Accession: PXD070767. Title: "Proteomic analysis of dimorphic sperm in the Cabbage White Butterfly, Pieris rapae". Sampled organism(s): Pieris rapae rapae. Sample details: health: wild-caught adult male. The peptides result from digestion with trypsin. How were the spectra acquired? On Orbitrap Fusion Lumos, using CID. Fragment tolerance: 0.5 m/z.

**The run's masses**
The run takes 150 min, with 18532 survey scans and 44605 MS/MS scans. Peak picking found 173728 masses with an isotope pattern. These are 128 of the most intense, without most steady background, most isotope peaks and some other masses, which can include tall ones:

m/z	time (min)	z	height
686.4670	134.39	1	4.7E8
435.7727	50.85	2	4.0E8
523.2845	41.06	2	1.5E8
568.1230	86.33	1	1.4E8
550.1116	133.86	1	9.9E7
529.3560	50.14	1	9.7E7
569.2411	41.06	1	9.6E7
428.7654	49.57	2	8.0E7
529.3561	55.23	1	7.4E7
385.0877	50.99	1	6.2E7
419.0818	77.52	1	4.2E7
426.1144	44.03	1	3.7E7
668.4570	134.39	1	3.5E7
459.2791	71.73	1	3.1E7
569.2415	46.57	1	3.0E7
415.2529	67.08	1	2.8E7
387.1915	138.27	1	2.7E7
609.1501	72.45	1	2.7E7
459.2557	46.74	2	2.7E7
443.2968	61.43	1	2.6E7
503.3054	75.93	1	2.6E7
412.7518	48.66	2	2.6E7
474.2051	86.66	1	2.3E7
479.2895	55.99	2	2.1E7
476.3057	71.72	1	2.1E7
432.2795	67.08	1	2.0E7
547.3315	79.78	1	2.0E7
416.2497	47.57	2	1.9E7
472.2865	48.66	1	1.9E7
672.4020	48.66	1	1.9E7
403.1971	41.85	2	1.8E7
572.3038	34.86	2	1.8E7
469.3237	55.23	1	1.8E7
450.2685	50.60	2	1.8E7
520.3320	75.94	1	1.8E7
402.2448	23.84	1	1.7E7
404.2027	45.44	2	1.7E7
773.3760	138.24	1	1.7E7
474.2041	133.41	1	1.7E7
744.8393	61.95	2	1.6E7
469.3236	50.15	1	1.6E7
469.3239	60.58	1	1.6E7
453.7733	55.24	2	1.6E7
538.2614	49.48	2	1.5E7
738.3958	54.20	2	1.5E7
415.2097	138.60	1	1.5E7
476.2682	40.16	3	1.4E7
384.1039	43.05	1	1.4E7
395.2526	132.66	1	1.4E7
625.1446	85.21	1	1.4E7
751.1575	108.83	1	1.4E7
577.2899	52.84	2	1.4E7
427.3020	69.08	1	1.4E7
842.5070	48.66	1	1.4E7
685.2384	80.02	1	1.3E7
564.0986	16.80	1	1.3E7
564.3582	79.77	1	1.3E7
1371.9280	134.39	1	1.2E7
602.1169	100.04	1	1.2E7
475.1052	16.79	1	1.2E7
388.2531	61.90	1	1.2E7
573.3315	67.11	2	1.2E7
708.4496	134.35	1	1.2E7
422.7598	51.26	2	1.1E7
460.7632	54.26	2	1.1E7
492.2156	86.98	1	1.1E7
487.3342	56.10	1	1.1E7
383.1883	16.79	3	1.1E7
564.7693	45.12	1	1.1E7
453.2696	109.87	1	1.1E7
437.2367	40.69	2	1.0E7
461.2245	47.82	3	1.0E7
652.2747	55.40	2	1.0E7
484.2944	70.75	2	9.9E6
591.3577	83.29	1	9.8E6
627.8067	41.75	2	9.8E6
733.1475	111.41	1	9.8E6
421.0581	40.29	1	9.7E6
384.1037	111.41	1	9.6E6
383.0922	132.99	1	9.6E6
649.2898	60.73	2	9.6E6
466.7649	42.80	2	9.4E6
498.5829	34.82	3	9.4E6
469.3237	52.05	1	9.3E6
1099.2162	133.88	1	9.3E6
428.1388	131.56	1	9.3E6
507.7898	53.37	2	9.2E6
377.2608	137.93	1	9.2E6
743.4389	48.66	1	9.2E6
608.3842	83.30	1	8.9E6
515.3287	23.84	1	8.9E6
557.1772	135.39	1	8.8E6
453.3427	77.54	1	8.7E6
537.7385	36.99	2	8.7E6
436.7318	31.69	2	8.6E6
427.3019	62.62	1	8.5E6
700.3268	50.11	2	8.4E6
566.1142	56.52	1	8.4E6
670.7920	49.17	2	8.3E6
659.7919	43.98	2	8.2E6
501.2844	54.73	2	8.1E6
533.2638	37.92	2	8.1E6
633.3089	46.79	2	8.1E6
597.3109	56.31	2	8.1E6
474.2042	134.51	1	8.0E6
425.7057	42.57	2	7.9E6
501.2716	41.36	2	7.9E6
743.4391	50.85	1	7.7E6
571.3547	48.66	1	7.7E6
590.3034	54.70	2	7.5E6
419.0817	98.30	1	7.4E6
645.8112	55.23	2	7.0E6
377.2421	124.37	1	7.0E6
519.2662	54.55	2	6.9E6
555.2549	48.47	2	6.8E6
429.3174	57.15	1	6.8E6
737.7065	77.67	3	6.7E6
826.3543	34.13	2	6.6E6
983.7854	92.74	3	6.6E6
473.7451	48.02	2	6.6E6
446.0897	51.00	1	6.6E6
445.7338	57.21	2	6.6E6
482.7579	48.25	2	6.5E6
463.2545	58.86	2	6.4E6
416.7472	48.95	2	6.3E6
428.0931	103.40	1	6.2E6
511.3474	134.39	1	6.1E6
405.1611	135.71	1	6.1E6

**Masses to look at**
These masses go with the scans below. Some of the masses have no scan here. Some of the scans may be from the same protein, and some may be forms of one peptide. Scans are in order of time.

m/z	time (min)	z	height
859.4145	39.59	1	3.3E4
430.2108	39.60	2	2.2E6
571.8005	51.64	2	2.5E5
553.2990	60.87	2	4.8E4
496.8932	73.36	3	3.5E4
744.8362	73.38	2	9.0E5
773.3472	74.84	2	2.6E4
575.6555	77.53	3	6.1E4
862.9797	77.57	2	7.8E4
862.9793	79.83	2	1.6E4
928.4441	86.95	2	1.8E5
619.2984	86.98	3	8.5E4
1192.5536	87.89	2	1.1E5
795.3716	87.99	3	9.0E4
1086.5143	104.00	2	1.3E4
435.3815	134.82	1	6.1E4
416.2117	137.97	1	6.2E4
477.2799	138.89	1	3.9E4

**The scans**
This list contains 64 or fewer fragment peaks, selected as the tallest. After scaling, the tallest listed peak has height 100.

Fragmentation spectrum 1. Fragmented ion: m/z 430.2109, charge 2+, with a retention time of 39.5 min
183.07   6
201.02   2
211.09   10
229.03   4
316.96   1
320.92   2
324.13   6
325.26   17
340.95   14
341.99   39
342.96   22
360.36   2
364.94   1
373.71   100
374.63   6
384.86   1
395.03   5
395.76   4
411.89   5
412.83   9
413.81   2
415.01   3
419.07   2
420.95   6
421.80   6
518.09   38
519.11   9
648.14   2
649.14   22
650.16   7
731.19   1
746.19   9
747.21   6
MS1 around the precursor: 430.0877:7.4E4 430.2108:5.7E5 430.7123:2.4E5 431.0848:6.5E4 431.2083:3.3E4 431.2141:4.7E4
Likeliest peptide: LPMPC(cam)NK
Confidence: 0.98
Protein: glutamine synthetase (PMACD_LOCUS16520, A0A821Y623, Pieris macdunnoughi)
Peak identities:
| m/z | ion |
|---|---|
| 183.07 | a2 |
| 211.09 | b2 |
| 324.13 | b3-H2O |
| 325.26 | y5^2 |
| 341.99 | b3 |
| 373.71 | y6^2 |
| 518.09 | y4 |
| 519.11 | y4 M+1 |
| 649.14 | y5 |
| 650.16 | y5 M+1 |
| 746.19 | y6 |
| 747.21 | y6 M+1 |

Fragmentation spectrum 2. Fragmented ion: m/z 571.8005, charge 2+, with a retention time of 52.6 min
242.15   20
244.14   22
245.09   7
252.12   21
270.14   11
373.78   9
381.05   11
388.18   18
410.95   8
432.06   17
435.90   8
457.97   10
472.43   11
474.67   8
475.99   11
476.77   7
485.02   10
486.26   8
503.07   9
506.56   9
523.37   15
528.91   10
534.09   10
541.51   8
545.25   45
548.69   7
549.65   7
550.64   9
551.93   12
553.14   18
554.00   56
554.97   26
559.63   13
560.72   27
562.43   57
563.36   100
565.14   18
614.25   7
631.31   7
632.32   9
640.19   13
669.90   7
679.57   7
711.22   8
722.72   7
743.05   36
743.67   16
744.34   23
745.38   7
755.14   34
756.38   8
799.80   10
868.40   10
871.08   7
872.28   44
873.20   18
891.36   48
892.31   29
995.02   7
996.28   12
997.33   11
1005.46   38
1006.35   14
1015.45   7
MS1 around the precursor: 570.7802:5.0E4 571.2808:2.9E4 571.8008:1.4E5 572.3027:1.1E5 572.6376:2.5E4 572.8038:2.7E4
Likeliest peptide: HNFIQDLQK
Confidence: 0.99
Protein: Uncharacterized protein (PIBRA_LOCUS10324, A0A9P0TLV2, Pieris brassicae)
Peak identities:
| m/z | ion |
|---|---|
| 252.12 | b2 or y4^2 |
| 381.05 | b3-H2O |
| 388.18 | y3 |
| 503.07 | y4 or y8^2 |
| 562.43 | precursor-H2O^2 |
| 614.25 | y5-NH3 |
| 631.31 | y5 |
| 640.19 | b5 |
| 744.34 | y6 |
| 745.38 | y6 M+1 |
| 755.14 | b6 |
| 868.40 | b7 |
| 891.36 | y7 |
| 892.31 | y7 M+1 |
| 996.28 | b8 |
| 1005.46 | y8 |
| 1006.35 | y8 M+1 |

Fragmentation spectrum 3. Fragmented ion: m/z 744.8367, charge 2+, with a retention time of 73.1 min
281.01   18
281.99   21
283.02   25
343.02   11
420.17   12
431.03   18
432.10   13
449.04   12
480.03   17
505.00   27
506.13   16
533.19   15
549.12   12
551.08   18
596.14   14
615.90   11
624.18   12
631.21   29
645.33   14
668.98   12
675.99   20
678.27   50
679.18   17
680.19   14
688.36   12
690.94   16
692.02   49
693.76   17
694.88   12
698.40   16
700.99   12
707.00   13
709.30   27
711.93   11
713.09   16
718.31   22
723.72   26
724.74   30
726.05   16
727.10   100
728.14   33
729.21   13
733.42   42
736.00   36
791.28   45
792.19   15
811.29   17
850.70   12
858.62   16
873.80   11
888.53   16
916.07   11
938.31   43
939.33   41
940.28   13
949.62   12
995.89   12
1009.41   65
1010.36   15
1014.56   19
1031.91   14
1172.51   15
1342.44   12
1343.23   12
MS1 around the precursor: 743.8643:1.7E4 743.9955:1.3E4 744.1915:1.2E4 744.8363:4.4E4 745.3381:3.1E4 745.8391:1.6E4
Likeliest peptide: SDGGYAFIEEC(cam)IK
Confidence: 0.99
Protein: a variant or close relative of glutamine synthetase (PMACD_LOCUS16520, A0A821Y623, Pieris macdunnoughi)
Peak identities:
| m/z | ion |
|---|---|
| 420.17 | y3 |
| 480.03 | b5 |
| 533.19 | b6-H2O |
| 549.12 | y4 |
| 551.08 | b6 |
| 678.27 | y5 |
| 679.18 | y5 M+1 |
| 736.00 | precursor-H2O^2 |
| 791.28 | y6 |
| 792.19 | y6 M+1 |
| 811.29 | b8 |
| 938.31 | y7 |
| 1009.41 | y8 |
| 1010.36 | y8 M+1 |
| 1172.51 | y9 |
| 1342.44 | b12 |

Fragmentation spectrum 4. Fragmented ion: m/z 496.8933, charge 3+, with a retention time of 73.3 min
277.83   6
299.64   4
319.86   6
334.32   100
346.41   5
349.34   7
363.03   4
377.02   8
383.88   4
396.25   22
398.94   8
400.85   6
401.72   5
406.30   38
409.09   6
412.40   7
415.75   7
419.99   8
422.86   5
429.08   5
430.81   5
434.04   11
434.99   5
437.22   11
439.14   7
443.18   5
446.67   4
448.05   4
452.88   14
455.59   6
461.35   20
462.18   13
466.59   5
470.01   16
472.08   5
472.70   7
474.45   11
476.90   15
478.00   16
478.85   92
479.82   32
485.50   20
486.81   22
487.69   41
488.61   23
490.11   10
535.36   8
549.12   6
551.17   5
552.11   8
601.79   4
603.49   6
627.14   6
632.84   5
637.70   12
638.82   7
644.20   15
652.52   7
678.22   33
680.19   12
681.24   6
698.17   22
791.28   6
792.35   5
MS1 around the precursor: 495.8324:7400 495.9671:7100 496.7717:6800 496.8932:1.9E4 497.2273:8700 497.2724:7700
Same neutral mass as scan 3, in a different charge state and at about the same time. Recurring here: that scan's b6, y3, y4, y5 and y6.
Likeliest peptide: SDGGYAFIEEC(cam)IK
Confidence: 0.99
Protein: a variant or close relative of glutamine synthetase (PMACD_LOCUS16520, A0A821Y623, Pieris macdunnoughi)
Peak identities:
| m/z | ion |
|---|---|
| 396.25 | y6^2 |
| 406.30 | b8^2 |
| 419.99 | y3 |
| 470.01 | y7^2 |
| 549.12 | y4 |
| 551.17 | b6 |
| 644.20 | y11^2 |
| 678.22 | y5 |
| 680.19 | b7-H2O |
| 681.24 | b7-H2O M+1 |
| 698.17 | b7 |
| 791.28 | y6 |

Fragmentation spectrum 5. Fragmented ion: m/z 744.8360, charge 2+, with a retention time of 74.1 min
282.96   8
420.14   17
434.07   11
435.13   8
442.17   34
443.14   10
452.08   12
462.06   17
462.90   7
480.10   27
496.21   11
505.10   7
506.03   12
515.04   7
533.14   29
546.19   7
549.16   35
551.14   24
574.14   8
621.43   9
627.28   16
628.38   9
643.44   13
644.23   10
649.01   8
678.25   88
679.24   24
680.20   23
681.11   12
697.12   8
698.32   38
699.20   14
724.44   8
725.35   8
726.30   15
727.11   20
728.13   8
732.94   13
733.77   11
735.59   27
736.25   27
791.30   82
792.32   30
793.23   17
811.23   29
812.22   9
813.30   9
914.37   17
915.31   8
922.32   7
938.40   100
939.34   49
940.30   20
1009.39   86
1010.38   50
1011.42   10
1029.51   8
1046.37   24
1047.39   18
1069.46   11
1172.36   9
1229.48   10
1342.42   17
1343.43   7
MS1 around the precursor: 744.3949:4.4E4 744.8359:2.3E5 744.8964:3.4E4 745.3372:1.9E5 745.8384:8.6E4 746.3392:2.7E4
The same neutral mass as scan 4, at another charge. Recurring here: scan 4's b6, b7, y3, y4, y5 and y6.
Likeliest peptide: SDGGYAFIEEC(cam)IK
Confidence: 0.99
Protein: a variant or close relative of glutamine synthetase (PMACD_LOCUS16520, A0A821Y623, Pieris macdunnoughi)
Peak identities:
| m/z | ion |
|---|---|
| 420.14 | y3 |
| 452.08 | a5 |
| 462.06 | b5-H2O |
| 462.90 | b5-H2O M+1 |
| 480.10 | b5 |
| 505.10 | y8^2 |
| 533.14 | b6-H2O |
| 549.16 | y4 |
| 551.14 | b6 |
| 678.25 | y5 |
| 679.24 | y5 M+1 |
| 698.32 | b7 |
| 699.20 | b7 M+1 |
| 791.30 | y6 |
| 792.32 | y6 M+1 |
| 811.23 | b8 |
| 812.22 | b8 M+1 |
| 922.32 | b9-H2O |
| 938.40 | y7 |
| 939.34 | y7 M+1 |
| 1009.39 | y8 |
| 1010.38 | y8 M+1 |
| 1069.46 | b10 |
| 1172.36 | y9 |
| 1229.48 | y10 |
| 1342.42 | b12 |
| 1343.43 | b12 M+1 |

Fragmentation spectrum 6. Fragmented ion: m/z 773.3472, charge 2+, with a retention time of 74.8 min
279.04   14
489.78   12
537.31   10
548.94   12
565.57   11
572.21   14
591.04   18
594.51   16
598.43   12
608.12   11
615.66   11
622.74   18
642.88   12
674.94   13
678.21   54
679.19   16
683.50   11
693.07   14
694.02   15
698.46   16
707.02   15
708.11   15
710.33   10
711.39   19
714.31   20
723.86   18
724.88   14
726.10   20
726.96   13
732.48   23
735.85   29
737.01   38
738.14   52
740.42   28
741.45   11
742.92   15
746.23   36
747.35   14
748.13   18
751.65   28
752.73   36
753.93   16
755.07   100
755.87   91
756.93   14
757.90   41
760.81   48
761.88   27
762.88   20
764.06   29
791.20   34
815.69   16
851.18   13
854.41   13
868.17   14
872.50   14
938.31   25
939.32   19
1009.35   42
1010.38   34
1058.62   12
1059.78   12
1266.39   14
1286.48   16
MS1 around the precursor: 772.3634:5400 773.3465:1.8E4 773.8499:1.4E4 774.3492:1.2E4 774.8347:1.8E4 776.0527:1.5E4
Compared with scan 3, the neutral mass is about 57.02 Da heavier. The peaks in common include scan 3's y5, y6, y7 and y8. Shifted by that mass: that scan's b6 to 608.12, b8 to 868.17.
Likeliest peptide: (cam)-SDGGYAFIEEC(cam)IK
Confidence: 0.60
Protein: a variant or close relative of glutamine synthetase (PMACD_LOCUS16520, A0A821Y623, Pieris macdunnoughi), if the peptide is right
Peak identities:
| m/z | ion |
|---|---|
| 608.12 | b6 |
| 678.21 | y5 |
| 679.19 | y5 M+1 |
| 755.07 | b7 |
| 791.20 | y6 |
| 868.17 | b8 |
| 938.31 | y7 |
| 939.32 | y7 M+1 |
| 1009.35 | y8 |
| 1010.38 | y8 M+1 |
| 1286.48 | y11 |

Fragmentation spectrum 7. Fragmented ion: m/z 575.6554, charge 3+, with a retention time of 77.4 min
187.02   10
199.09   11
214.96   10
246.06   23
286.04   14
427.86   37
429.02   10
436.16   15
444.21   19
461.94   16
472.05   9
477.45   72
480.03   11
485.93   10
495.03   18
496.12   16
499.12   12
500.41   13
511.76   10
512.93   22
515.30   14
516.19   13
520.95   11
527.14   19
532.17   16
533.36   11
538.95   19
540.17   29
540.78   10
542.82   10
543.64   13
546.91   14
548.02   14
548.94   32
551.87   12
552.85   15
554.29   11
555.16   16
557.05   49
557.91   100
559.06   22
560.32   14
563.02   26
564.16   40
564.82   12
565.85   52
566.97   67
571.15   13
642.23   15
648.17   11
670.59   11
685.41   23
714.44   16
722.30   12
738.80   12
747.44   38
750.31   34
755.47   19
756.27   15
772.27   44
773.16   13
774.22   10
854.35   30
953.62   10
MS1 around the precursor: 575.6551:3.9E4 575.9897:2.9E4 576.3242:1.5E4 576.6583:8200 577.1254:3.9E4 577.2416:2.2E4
Likeliest peptide: TLENAIIVVSNPVEAR
Confidence: 0.99
Protein: Uncharacterized protein (PIBRA_LOCUS10324, A0A9P0TLV2, Pieris brassicae)
Peak identities:
| m/z | ion |
|---|---|
| 187.02 | a2 |
| 214.96 | b2 |
| 246.06 | y2 |
| 427.86 | b8^2 |
| 436.16 | y8^2 |
| 477.45 | b9^2 |
| 485.93 | y9^2 |
| 520.95 | b10^2 |
| 571.15 | y5 |
| 642.23 | b6 |
| 685.41 | y6 |
| 755.47 | b7 |
| 772.27 | y7 |
| 773.16 | y7 M+1 |
| 854.35 | b8 |
| 953.62 | b9 |

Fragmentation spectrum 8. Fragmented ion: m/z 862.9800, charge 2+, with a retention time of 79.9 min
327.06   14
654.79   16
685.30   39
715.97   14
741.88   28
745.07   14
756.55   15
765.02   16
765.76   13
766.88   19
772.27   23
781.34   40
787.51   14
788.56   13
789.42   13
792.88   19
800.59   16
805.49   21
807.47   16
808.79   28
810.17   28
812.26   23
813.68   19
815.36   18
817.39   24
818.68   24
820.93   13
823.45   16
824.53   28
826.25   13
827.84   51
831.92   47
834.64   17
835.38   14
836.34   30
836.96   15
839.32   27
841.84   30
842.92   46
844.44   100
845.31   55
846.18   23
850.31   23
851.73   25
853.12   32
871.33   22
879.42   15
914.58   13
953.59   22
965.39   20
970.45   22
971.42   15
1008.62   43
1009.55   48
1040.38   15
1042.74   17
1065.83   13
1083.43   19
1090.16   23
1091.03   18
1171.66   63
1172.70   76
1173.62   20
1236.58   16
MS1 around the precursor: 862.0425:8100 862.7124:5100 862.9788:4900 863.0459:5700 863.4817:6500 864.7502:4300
The same neutral mass as scan 7, at another charge, but 2 min later. Recurring here: that scan's b9, y6 and y7.
Likeliest peptide: TLENAIIVVSNPVEAR
Confidence: 0.90
Protein: Uncharacterized protein (PIBRA_LOCUS10324, A0A9P0TLV2, Pieris brassicae)
Peak identities:
| m/z | ion |
|---|---|
| 685.30 | y6 |
| 772.27 | y7 |
| 871.33 | y8 |
| 953.59 | b9 |
| 970.45 | y9 |
| 971.42 | y9 M+1 |
| 1083.43 | y10 |

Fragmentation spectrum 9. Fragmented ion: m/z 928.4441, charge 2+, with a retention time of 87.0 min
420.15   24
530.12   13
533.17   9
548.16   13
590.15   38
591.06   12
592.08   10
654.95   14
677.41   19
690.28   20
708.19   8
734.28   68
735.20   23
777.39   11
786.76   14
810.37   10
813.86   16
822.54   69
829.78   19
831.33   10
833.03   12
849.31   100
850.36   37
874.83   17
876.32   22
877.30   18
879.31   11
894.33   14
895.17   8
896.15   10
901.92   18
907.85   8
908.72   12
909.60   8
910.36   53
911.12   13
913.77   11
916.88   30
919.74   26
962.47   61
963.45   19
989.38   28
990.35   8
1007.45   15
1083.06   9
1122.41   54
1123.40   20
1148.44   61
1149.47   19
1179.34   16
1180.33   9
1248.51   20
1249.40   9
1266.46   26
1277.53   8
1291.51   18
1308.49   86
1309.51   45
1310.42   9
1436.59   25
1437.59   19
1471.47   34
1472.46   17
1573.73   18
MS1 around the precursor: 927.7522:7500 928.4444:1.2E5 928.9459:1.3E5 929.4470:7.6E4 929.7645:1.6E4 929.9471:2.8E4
Likeliest peptide: VLATYC(cam)WIDGSGINMR
Confidence: 0.99
Protein: glutamine synthetase (PMACD_LOCUS16520, A0A821Y623, Pieris macdunnoughi)
Peak identities:
| m/z | ion |
|---|---|
| 420.15 | y3 |
| 530.12 | b5-H2O |
| 533.17 | y4 |
| 548.16 | b5 |
| 590.15 | y5 |
| 591.06 | y5 M+1 |
| 654.95 | y11^2 |
| 690.28 | b6-H2O |
| 708.19 | b6 |
| 734.28 | y7 |
| 735.20 | y7 M+1 |
| 786.76 | y13^2 |
| 822.54 | y14^2 |
| 831.33 | y8-H2O |
| 849.31 | y8 |
| 850.36 | y8 M+1 |
| 876.32 | b7-H2O |
| 894.33 | b7 |
| 895.17 | b7 M+1 |
| 962.47 | y9 |
| 963.45 | y9 M+1 |
| 989.38 | b8-H2O |
| 990.35 | b8-H2O M+1 |
| 1007.45 | b8 |
| 1122.41 | b9 |
| 1123.40 | b9 M+1 |
| 1148.44 | y10 |
| 1149.47 | y10 M+1 |
| 1179.34 | b10 |
| 1180.33 | b10 M+1 |
| 1248.51 | b11-H2O |
| 1249.40 | b11-H2O M+1 |
| 1266.46 | b11 |
| 1291.51 | y11-NH3 |
| 1308.49 | y11 |
| 1309.51 | y11 M+1 |
| 1436.59 | b13 |
| 1437.59 | b13 M+1 |
| 1471.47 | y12 |
| 1472.46 | y12 M+1 |

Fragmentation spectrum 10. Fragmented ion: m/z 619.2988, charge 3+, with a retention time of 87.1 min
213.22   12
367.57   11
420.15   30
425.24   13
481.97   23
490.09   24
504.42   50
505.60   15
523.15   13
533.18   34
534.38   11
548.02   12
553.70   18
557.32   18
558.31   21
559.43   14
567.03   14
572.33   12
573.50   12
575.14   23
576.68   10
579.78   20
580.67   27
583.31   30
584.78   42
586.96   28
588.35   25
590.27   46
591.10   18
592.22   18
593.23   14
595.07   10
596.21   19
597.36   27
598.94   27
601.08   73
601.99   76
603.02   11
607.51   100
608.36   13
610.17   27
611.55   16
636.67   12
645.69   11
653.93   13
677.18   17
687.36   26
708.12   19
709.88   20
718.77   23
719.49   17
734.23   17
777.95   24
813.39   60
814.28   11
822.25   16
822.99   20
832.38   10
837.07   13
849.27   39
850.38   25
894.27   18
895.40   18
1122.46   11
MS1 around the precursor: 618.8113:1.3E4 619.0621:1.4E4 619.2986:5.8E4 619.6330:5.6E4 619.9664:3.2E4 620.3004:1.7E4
Same neutral mass as scan 9, at another charge and at about the same time. The peaks in common include that scan's b7, b9, y3, y4, y5, y7, y8 and y14^2.
Likeliest peptide: VLATYC(cam)WIDGSGINMR
Confidence: 0.99
Protein: glutamine synthetase (PMACD_LOCUS16520, A0A821Y623, Pieris macdunnoughi)
Peak identities:
| m/z | ion |
|---|---|
| 213.22 | b2 |
| 420.15 | y3 |
| 425.24 | y8^2 |
| 481.97 | y9^2 |
| 504.42 | b8^2 |
| 533.18 | y4 |
| 572.33 | y5-H2O |
| 590.27 | y5 |
| 591.10 | y5 M+1 |
| 677.18 | y6 |
| 708.12 | b6 |
| 709.88 | b13-H2O^2 |
| 718.77 | b13^2 |
| 734.23 | y7 |
| 813.39 | y14-H2O^2 |
| 822.25 | y14^2 |
| 849.27 | y8 |
| 850.38 | y8 M+1 |
| 894.27 | b7 |
| 1122.46 | b9 |

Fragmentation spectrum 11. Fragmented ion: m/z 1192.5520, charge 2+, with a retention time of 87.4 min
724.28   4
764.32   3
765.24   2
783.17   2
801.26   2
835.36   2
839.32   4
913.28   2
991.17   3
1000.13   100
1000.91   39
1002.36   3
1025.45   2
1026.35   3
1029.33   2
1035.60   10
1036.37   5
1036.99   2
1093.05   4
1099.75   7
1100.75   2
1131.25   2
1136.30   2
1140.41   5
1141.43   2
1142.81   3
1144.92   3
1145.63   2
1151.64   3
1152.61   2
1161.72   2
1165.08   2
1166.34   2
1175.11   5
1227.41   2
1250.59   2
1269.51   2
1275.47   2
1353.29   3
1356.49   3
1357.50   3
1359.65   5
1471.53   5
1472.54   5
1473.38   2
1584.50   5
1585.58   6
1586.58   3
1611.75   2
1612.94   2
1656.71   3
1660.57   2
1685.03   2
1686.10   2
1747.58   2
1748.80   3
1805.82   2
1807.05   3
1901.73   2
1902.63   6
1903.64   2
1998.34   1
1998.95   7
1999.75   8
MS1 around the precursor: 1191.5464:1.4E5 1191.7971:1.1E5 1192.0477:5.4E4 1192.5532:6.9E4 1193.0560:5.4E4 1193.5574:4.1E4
Likeliest peptide: VTNAPPGYLDSEDWDYSSVLR
Confidence: 0.70
Lower-ranked matches: ISNAPPGYLDSEDWDYSSVLR 0.30
Different peptides fit this precursor.
Protein: Uncharacterized protein (PIBRA_LOCUS10324, A0A9P0TLV2, Pieris brassicae), if the peptide is right
Peak identities under the best match:
| m/z | ion |
|---|---|
| 724.28 | y6 |
| 839.32 | y7 |
| 1000.13 | y17^2 |
| 1025.45 | y8 |
| 1026.35 | y18-H2O^2 |
| 1035.60 | y18^2 |
| 1140.41 | y9 |
| 1141.43 | y9 M+1 |
| 1356.49 | y11 |
| 1357.50 | y11 M+1 |
| 1359.65 | b13 |
| 1471.53 | y12 |
| 1472.54 | y12 M+1 |
| 1584.50 | y13 |
| 1585.58 | y13 M+1 |
| 1660.57 | b15 |
| 1998.95 | y17 |

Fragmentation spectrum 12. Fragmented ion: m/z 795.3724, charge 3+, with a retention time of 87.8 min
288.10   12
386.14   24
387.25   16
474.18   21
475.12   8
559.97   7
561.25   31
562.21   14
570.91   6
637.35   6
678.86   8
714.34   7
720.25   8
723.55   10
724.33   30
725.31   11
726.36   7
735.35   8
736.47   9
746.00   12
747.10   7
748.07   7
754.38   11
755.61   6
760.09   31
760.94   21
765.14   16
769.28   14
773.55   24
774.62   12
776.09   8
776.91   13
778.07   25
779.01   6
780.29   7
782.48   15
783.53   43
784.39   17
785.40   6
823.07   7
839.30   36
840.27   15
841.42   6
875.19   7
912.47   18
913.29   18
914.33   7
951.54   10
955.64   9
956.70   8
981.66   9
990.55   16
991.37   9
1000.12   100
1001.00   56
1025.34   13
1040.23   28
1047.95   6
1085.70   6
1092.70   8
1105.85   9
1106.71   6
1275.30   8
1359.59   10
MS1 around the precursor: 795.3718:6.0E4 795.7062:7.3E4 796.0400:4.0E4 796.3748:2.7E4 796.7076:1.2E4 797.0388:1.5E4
Likeliest peptide: VTNAPPGYLDSEDWDYSSVLR
Confidence: 0.60
Lower-ranked matches: ISNAPPGYLDSEDWDYSSVLR 0.40
Different peptides fit this precursor.
Protein: Uncharacterized protein (PIBRA_LOCUS10324, A0A9P0TLV2, Pieris brassicae), if the peptide is right
Peak identities under the best match:
| m/z | ion |
|---|---|
| 288.10 | y2 |
| 386.14 | b4 |
| 474.18 | y4 |
| 475.12 | y4 M+1 |
| 561.25 | y5 |
| 570.91 | y9^2 |
| 637.35 | b7 |
| 678.86 | y11^2 |
| 724.33 | y6 |
| 725.31 | y6 M+1 |
| 736.47 | y12^2 |
| 773.55 | b14^2 |
| 839.30 | y7 |
| 840.27 | y7 M+1 |
| 912.47 | b16^2 |
| 951.54 | y16^2 |
| 990.55 | b18-H2O^2 |
| 1000.12 | y17^2 |
| 1025.34 | y8 |
| 1092.70 | y19^2 |
| 1105.85 | b20^2 |
| 1359.59 | b13 |

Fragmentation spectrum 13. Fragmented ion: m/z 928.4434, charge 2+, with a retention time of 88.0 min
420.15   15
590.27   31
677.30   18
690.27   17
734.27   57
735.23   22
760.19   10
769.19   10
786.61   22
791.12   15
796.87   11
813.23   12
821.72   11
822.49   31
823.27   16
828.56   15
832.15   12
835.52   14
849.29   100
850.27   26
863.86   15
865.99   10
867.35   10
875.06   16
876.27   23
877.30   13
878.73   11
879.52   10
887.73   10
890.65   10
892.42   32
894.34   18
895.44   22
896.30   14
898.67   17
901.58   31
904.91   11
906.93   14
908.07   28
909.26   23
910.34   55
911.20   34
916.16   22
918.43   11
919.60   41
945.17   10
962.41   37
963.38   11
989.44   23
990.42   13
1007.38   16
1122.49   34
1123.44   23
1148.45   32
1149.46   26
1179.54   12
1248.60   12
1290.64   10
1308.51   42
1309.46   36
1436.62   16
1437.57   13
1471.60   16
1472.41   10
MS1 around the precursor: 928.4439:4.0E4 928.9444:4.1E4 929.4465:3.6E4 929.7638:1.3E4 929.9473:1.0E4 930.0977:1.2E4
Same precursor as scan 9. The peaks in common include scan 9's y5, y7, y8, y9, y10, y11, y12 and y14^2.
Likeliest peptide: VLATYC(cam)WIDGSGINMR
Confidence: 0.99
Protein: glutamine synthetase (PMACD_LOCUS16520, A0A821Y623, Pieris macdunnoughi)
Peak identities:
| m/z | ion |
|---|---|
| 420.15 | y3 |
| 590.27 | y5 |
| 677.30 | y6 |
| 690.27 | b6-H2O |
| 734.27 | y7 |
| 735.23 | y7 M+1 |
| 822.49 | y14^2 |
| 849.29 | y8 |
| 850.27 | y8 M+1 |
| 876.27 | b7-H2O |
| 877.30 | b7-H2O M+1 |
| 894.34 | b7 |
| 919.60 | precursor-H2O^2 |
| 962.41 | y9 |
| 963.38 | y9 M+1 |
| 989.44 | b8-H2O |
| 990.42 | b8-H2O M+1 |
| 1007.38 | b8 |
| 1122.49 | b9 |
| 1123.44 | b9 M+1 |
| 1148.45 | y10 |
| 1149.46 | y10 M+1 |
| 1179.54 | b10 |
| 1248.60 | b11-H2O |
| 1308.51 | y11 |
| 1309.46 | y11 M+1 |
| 1436.62 | b13 |
| 1437.57 | b13 M+1 |
| 1471.60 | y12 |
| 1472.41 | y12 M+1 |

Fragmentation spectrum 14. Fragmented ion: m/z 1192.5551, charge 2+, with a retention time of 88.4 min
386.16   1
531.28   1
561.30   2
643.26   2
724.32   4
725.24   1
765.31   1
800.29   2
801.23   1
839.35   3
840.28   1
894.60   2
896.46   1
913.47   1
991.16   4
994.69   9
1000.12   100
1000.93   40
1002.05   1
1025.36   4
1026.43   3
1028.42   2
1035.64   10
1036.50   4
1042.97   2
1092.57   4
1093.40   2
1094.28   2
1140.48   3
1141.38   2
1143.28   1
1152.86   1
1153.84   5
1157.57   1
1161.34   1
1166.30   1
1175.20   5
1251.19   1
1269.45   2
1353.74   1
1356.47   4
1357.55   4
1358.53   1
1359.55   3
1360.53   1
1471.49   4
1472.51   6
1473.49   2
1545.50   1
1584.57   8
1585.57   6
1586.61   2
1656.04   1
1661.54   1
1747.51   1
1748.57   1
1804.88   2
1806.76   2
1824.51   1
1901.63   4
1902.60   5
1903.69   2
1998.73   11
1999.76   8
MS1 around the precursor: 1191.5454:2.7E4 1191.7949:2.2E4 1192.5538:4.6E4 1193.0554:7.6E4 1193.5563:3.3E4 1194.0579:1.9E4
Likeliest peptide: VTNAPPGYLDSEDWDYSSVLR
Confidence: 0.80
Lower-ranked matches: ISNAPPGYLDSEDWDYSSVLR 0.20
Different peptides fit this precursor.
Protein: Uncharacterized protein (PIBRA_LOCUS10324, A0A9P0TLV2, Pieris brassicae), if the peptide is right
Peak identities under the best match:
| m/z | ion |
|---|---|
| 724.32 | y6 |
| 725.24 | y6 M+1 |
| 800.29 | b8 |
| 801.23 | b8 M+1 |
| 839.35 | y7 |
| 840.28 | y7 M+1 |
| 1000.12 | y17^2 |
| 1025.36 | y8 |
| 1026.43 | y8 M+1 |
| 1028.42 | b10 |
| 1035.64 | y18^2 |
| 1092.57 | y19^2 |
| 1140.48 | y9 |
| 1141.38 | y9 M+1 |
| 1269.45 | y10 |
| 1356.47 | y11 |
| 1357.55 | y11 M+1 |
| 1359.55 | b13 |
| 1360.53 | b13 M+1 |
| 1471.49 | y12 |
| 1584.57 | y13 |
| 1585.57 | y13 M+1 |
| 1901.63 | y16 |
| 1902.60 | y16 M+1 |
| 1998.73 | y17 |
| 1999.76 | y17 M+1 |

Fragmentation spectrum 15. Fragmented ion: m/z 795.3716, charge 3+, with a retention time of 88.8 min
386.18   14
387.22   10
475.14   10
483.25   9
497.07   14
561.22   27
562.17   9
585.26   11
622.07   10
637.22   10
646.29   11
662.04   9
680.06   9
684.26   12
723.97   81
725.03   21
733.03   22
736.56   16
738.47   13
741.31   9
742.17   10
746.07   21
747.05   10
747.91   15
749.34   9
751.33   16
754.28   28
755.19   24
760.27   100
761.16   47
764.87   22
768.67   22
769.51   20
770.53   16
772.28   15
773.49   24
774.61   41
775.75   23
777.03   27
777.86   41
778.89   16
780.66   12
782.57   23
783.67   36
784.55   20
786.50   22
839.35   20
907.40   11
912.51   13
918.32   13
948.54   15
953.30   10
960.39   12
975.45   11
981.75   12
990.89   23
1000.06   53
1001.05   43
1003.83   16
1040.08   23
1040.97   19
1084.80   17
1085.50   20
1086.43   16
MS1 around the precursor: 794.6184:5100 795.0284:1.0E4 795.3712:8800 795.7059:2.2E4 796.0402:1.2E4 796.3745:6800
Likeliest peptide: VTNAPPGYLDSEDWDYSSVLR
Confidence: 0.55
Lower-ranked matches: ISNAPPGYLDSEDWDYSSVLR 0.35
Different peptides fit this precursor.
Protein: Uncharacterized protein (PIBRA_LOCUS10324, A0A9P0TLV2, Pieris brassicae), if the peptide is right
Peak identities under the best match:
| m/z | ion |
|---|---|
| 386.18 | b4 |
| 483.25 | b5 |
| 561.22 | y5 |
| 637.22 | b7 |
| 723.97 | y6 |
| 725.03 | y6 M+1 |
| 736.56 | y12^2 |
| 773.49 | b14^2 |
| 839.35 | y7 |
| 912.51 | b16^2 |
| 1000.06 | y17^2 |

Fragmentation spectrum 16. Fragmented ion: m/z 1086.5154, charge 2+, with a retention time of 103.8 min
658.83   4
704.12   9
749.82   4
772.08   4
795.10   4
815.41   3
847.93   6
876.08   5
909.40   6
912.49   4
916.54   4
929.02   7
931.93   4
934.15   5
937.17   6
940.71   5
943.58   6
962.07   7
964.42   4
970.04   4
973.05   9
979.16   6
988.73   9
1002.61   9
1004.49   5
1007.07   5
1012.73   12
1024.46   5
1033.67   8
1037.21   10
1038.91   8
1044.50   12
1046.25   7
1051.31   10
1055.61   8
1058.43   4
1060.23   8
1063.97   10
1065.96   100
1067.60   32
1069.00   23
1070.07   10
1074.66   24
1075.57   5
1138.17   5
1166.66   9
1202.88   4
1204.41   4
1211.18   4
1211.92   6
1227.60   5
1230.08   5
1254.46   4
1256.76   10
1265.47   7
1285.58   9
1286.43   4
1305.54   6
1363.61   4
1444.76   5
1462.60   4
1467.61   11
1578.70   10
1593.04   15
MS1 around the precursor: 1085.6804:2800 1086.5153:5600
Likeliest peptide: unknown

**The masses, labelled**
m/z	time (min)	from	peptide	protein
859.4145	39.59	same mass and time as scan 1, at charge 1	LPMPC(cam)NK	glutamine synthetase (A0A821Y623)
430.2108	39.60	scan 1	LPMPC(cam)NK	glutamine synthetase (A0A821Y623)
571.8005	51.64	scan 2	HNFIQDLQK	Uncharacterized protein (A0A9P0TLV2)
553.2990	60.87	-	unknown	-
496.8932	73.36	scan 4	SDGGYAFIEEC(cam)IK	a variant or close relative of glutamine synthetase (A0A821Y623)
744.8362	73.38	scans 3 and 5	SDGGYAFIEEC(cam)IK	a variant or close relative of glutamine synthetase (A0A821Y623)
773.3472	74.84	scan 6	(cam)-SDGGYAFIEEC(cam)IK (uncertain)	a variant or close relative of glutamine synthetase (A0A821Y623), if the peptide is right
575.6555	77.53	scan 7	TLENAIIVVSNPVEAR	Uncharacterized protein (A0A9P0TLV2)
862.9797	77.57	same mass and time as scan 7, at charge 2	TLENAIIVVSNPVEAR	Uncharacterized protein (A0A9P0TLV2)
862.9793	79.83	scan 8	TLENAIIVVSNPVEAR	Uncharacterized protein (A0A9P0TLV2)
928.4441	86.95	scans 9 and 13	VLATYC(cam)WIDGSGINMR	glutamine synthetase (A0A821Y623)
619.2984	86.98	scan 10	VLATYC(cam)WIDGSGINMR	glutamine synthetase (A0A821Y623)
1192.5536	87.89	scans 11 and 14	VTNAPPGYLDSEDWDYSSVLR (uncertain)	Uncharacterized protein (A0A9P0TLV2), if the peptide is right
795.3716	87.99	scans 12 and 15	VTNAPPGYLDSEDWDYSSVLR (uncertain)	Uncharacterized protein (A0A9P0TLV2), if the peptide is right
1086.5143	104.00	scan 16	unknown	-
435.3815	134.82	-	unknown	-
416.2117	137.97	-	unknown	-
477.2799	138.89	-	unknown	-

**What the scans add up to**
- Scans 1, 3, 4, 5, 9, 10 and 13: 3 peptides of glutamine synthetase (PMACD_LOCUS16520, A0A821Y623, Pieris macdunnoughi) or of its close relatives. Scan 6 may belong here too.
- Scans 2, 7 and 8: 2 peptides of Uncharacterized protein (PIBRA_LOCUS10324, A0A9P0TLV2, Pieris brassicae). These scans cover residues 39-47 and 149-164 of its 218 residues. Scans 11, 12, 14 and 15 may belong here too.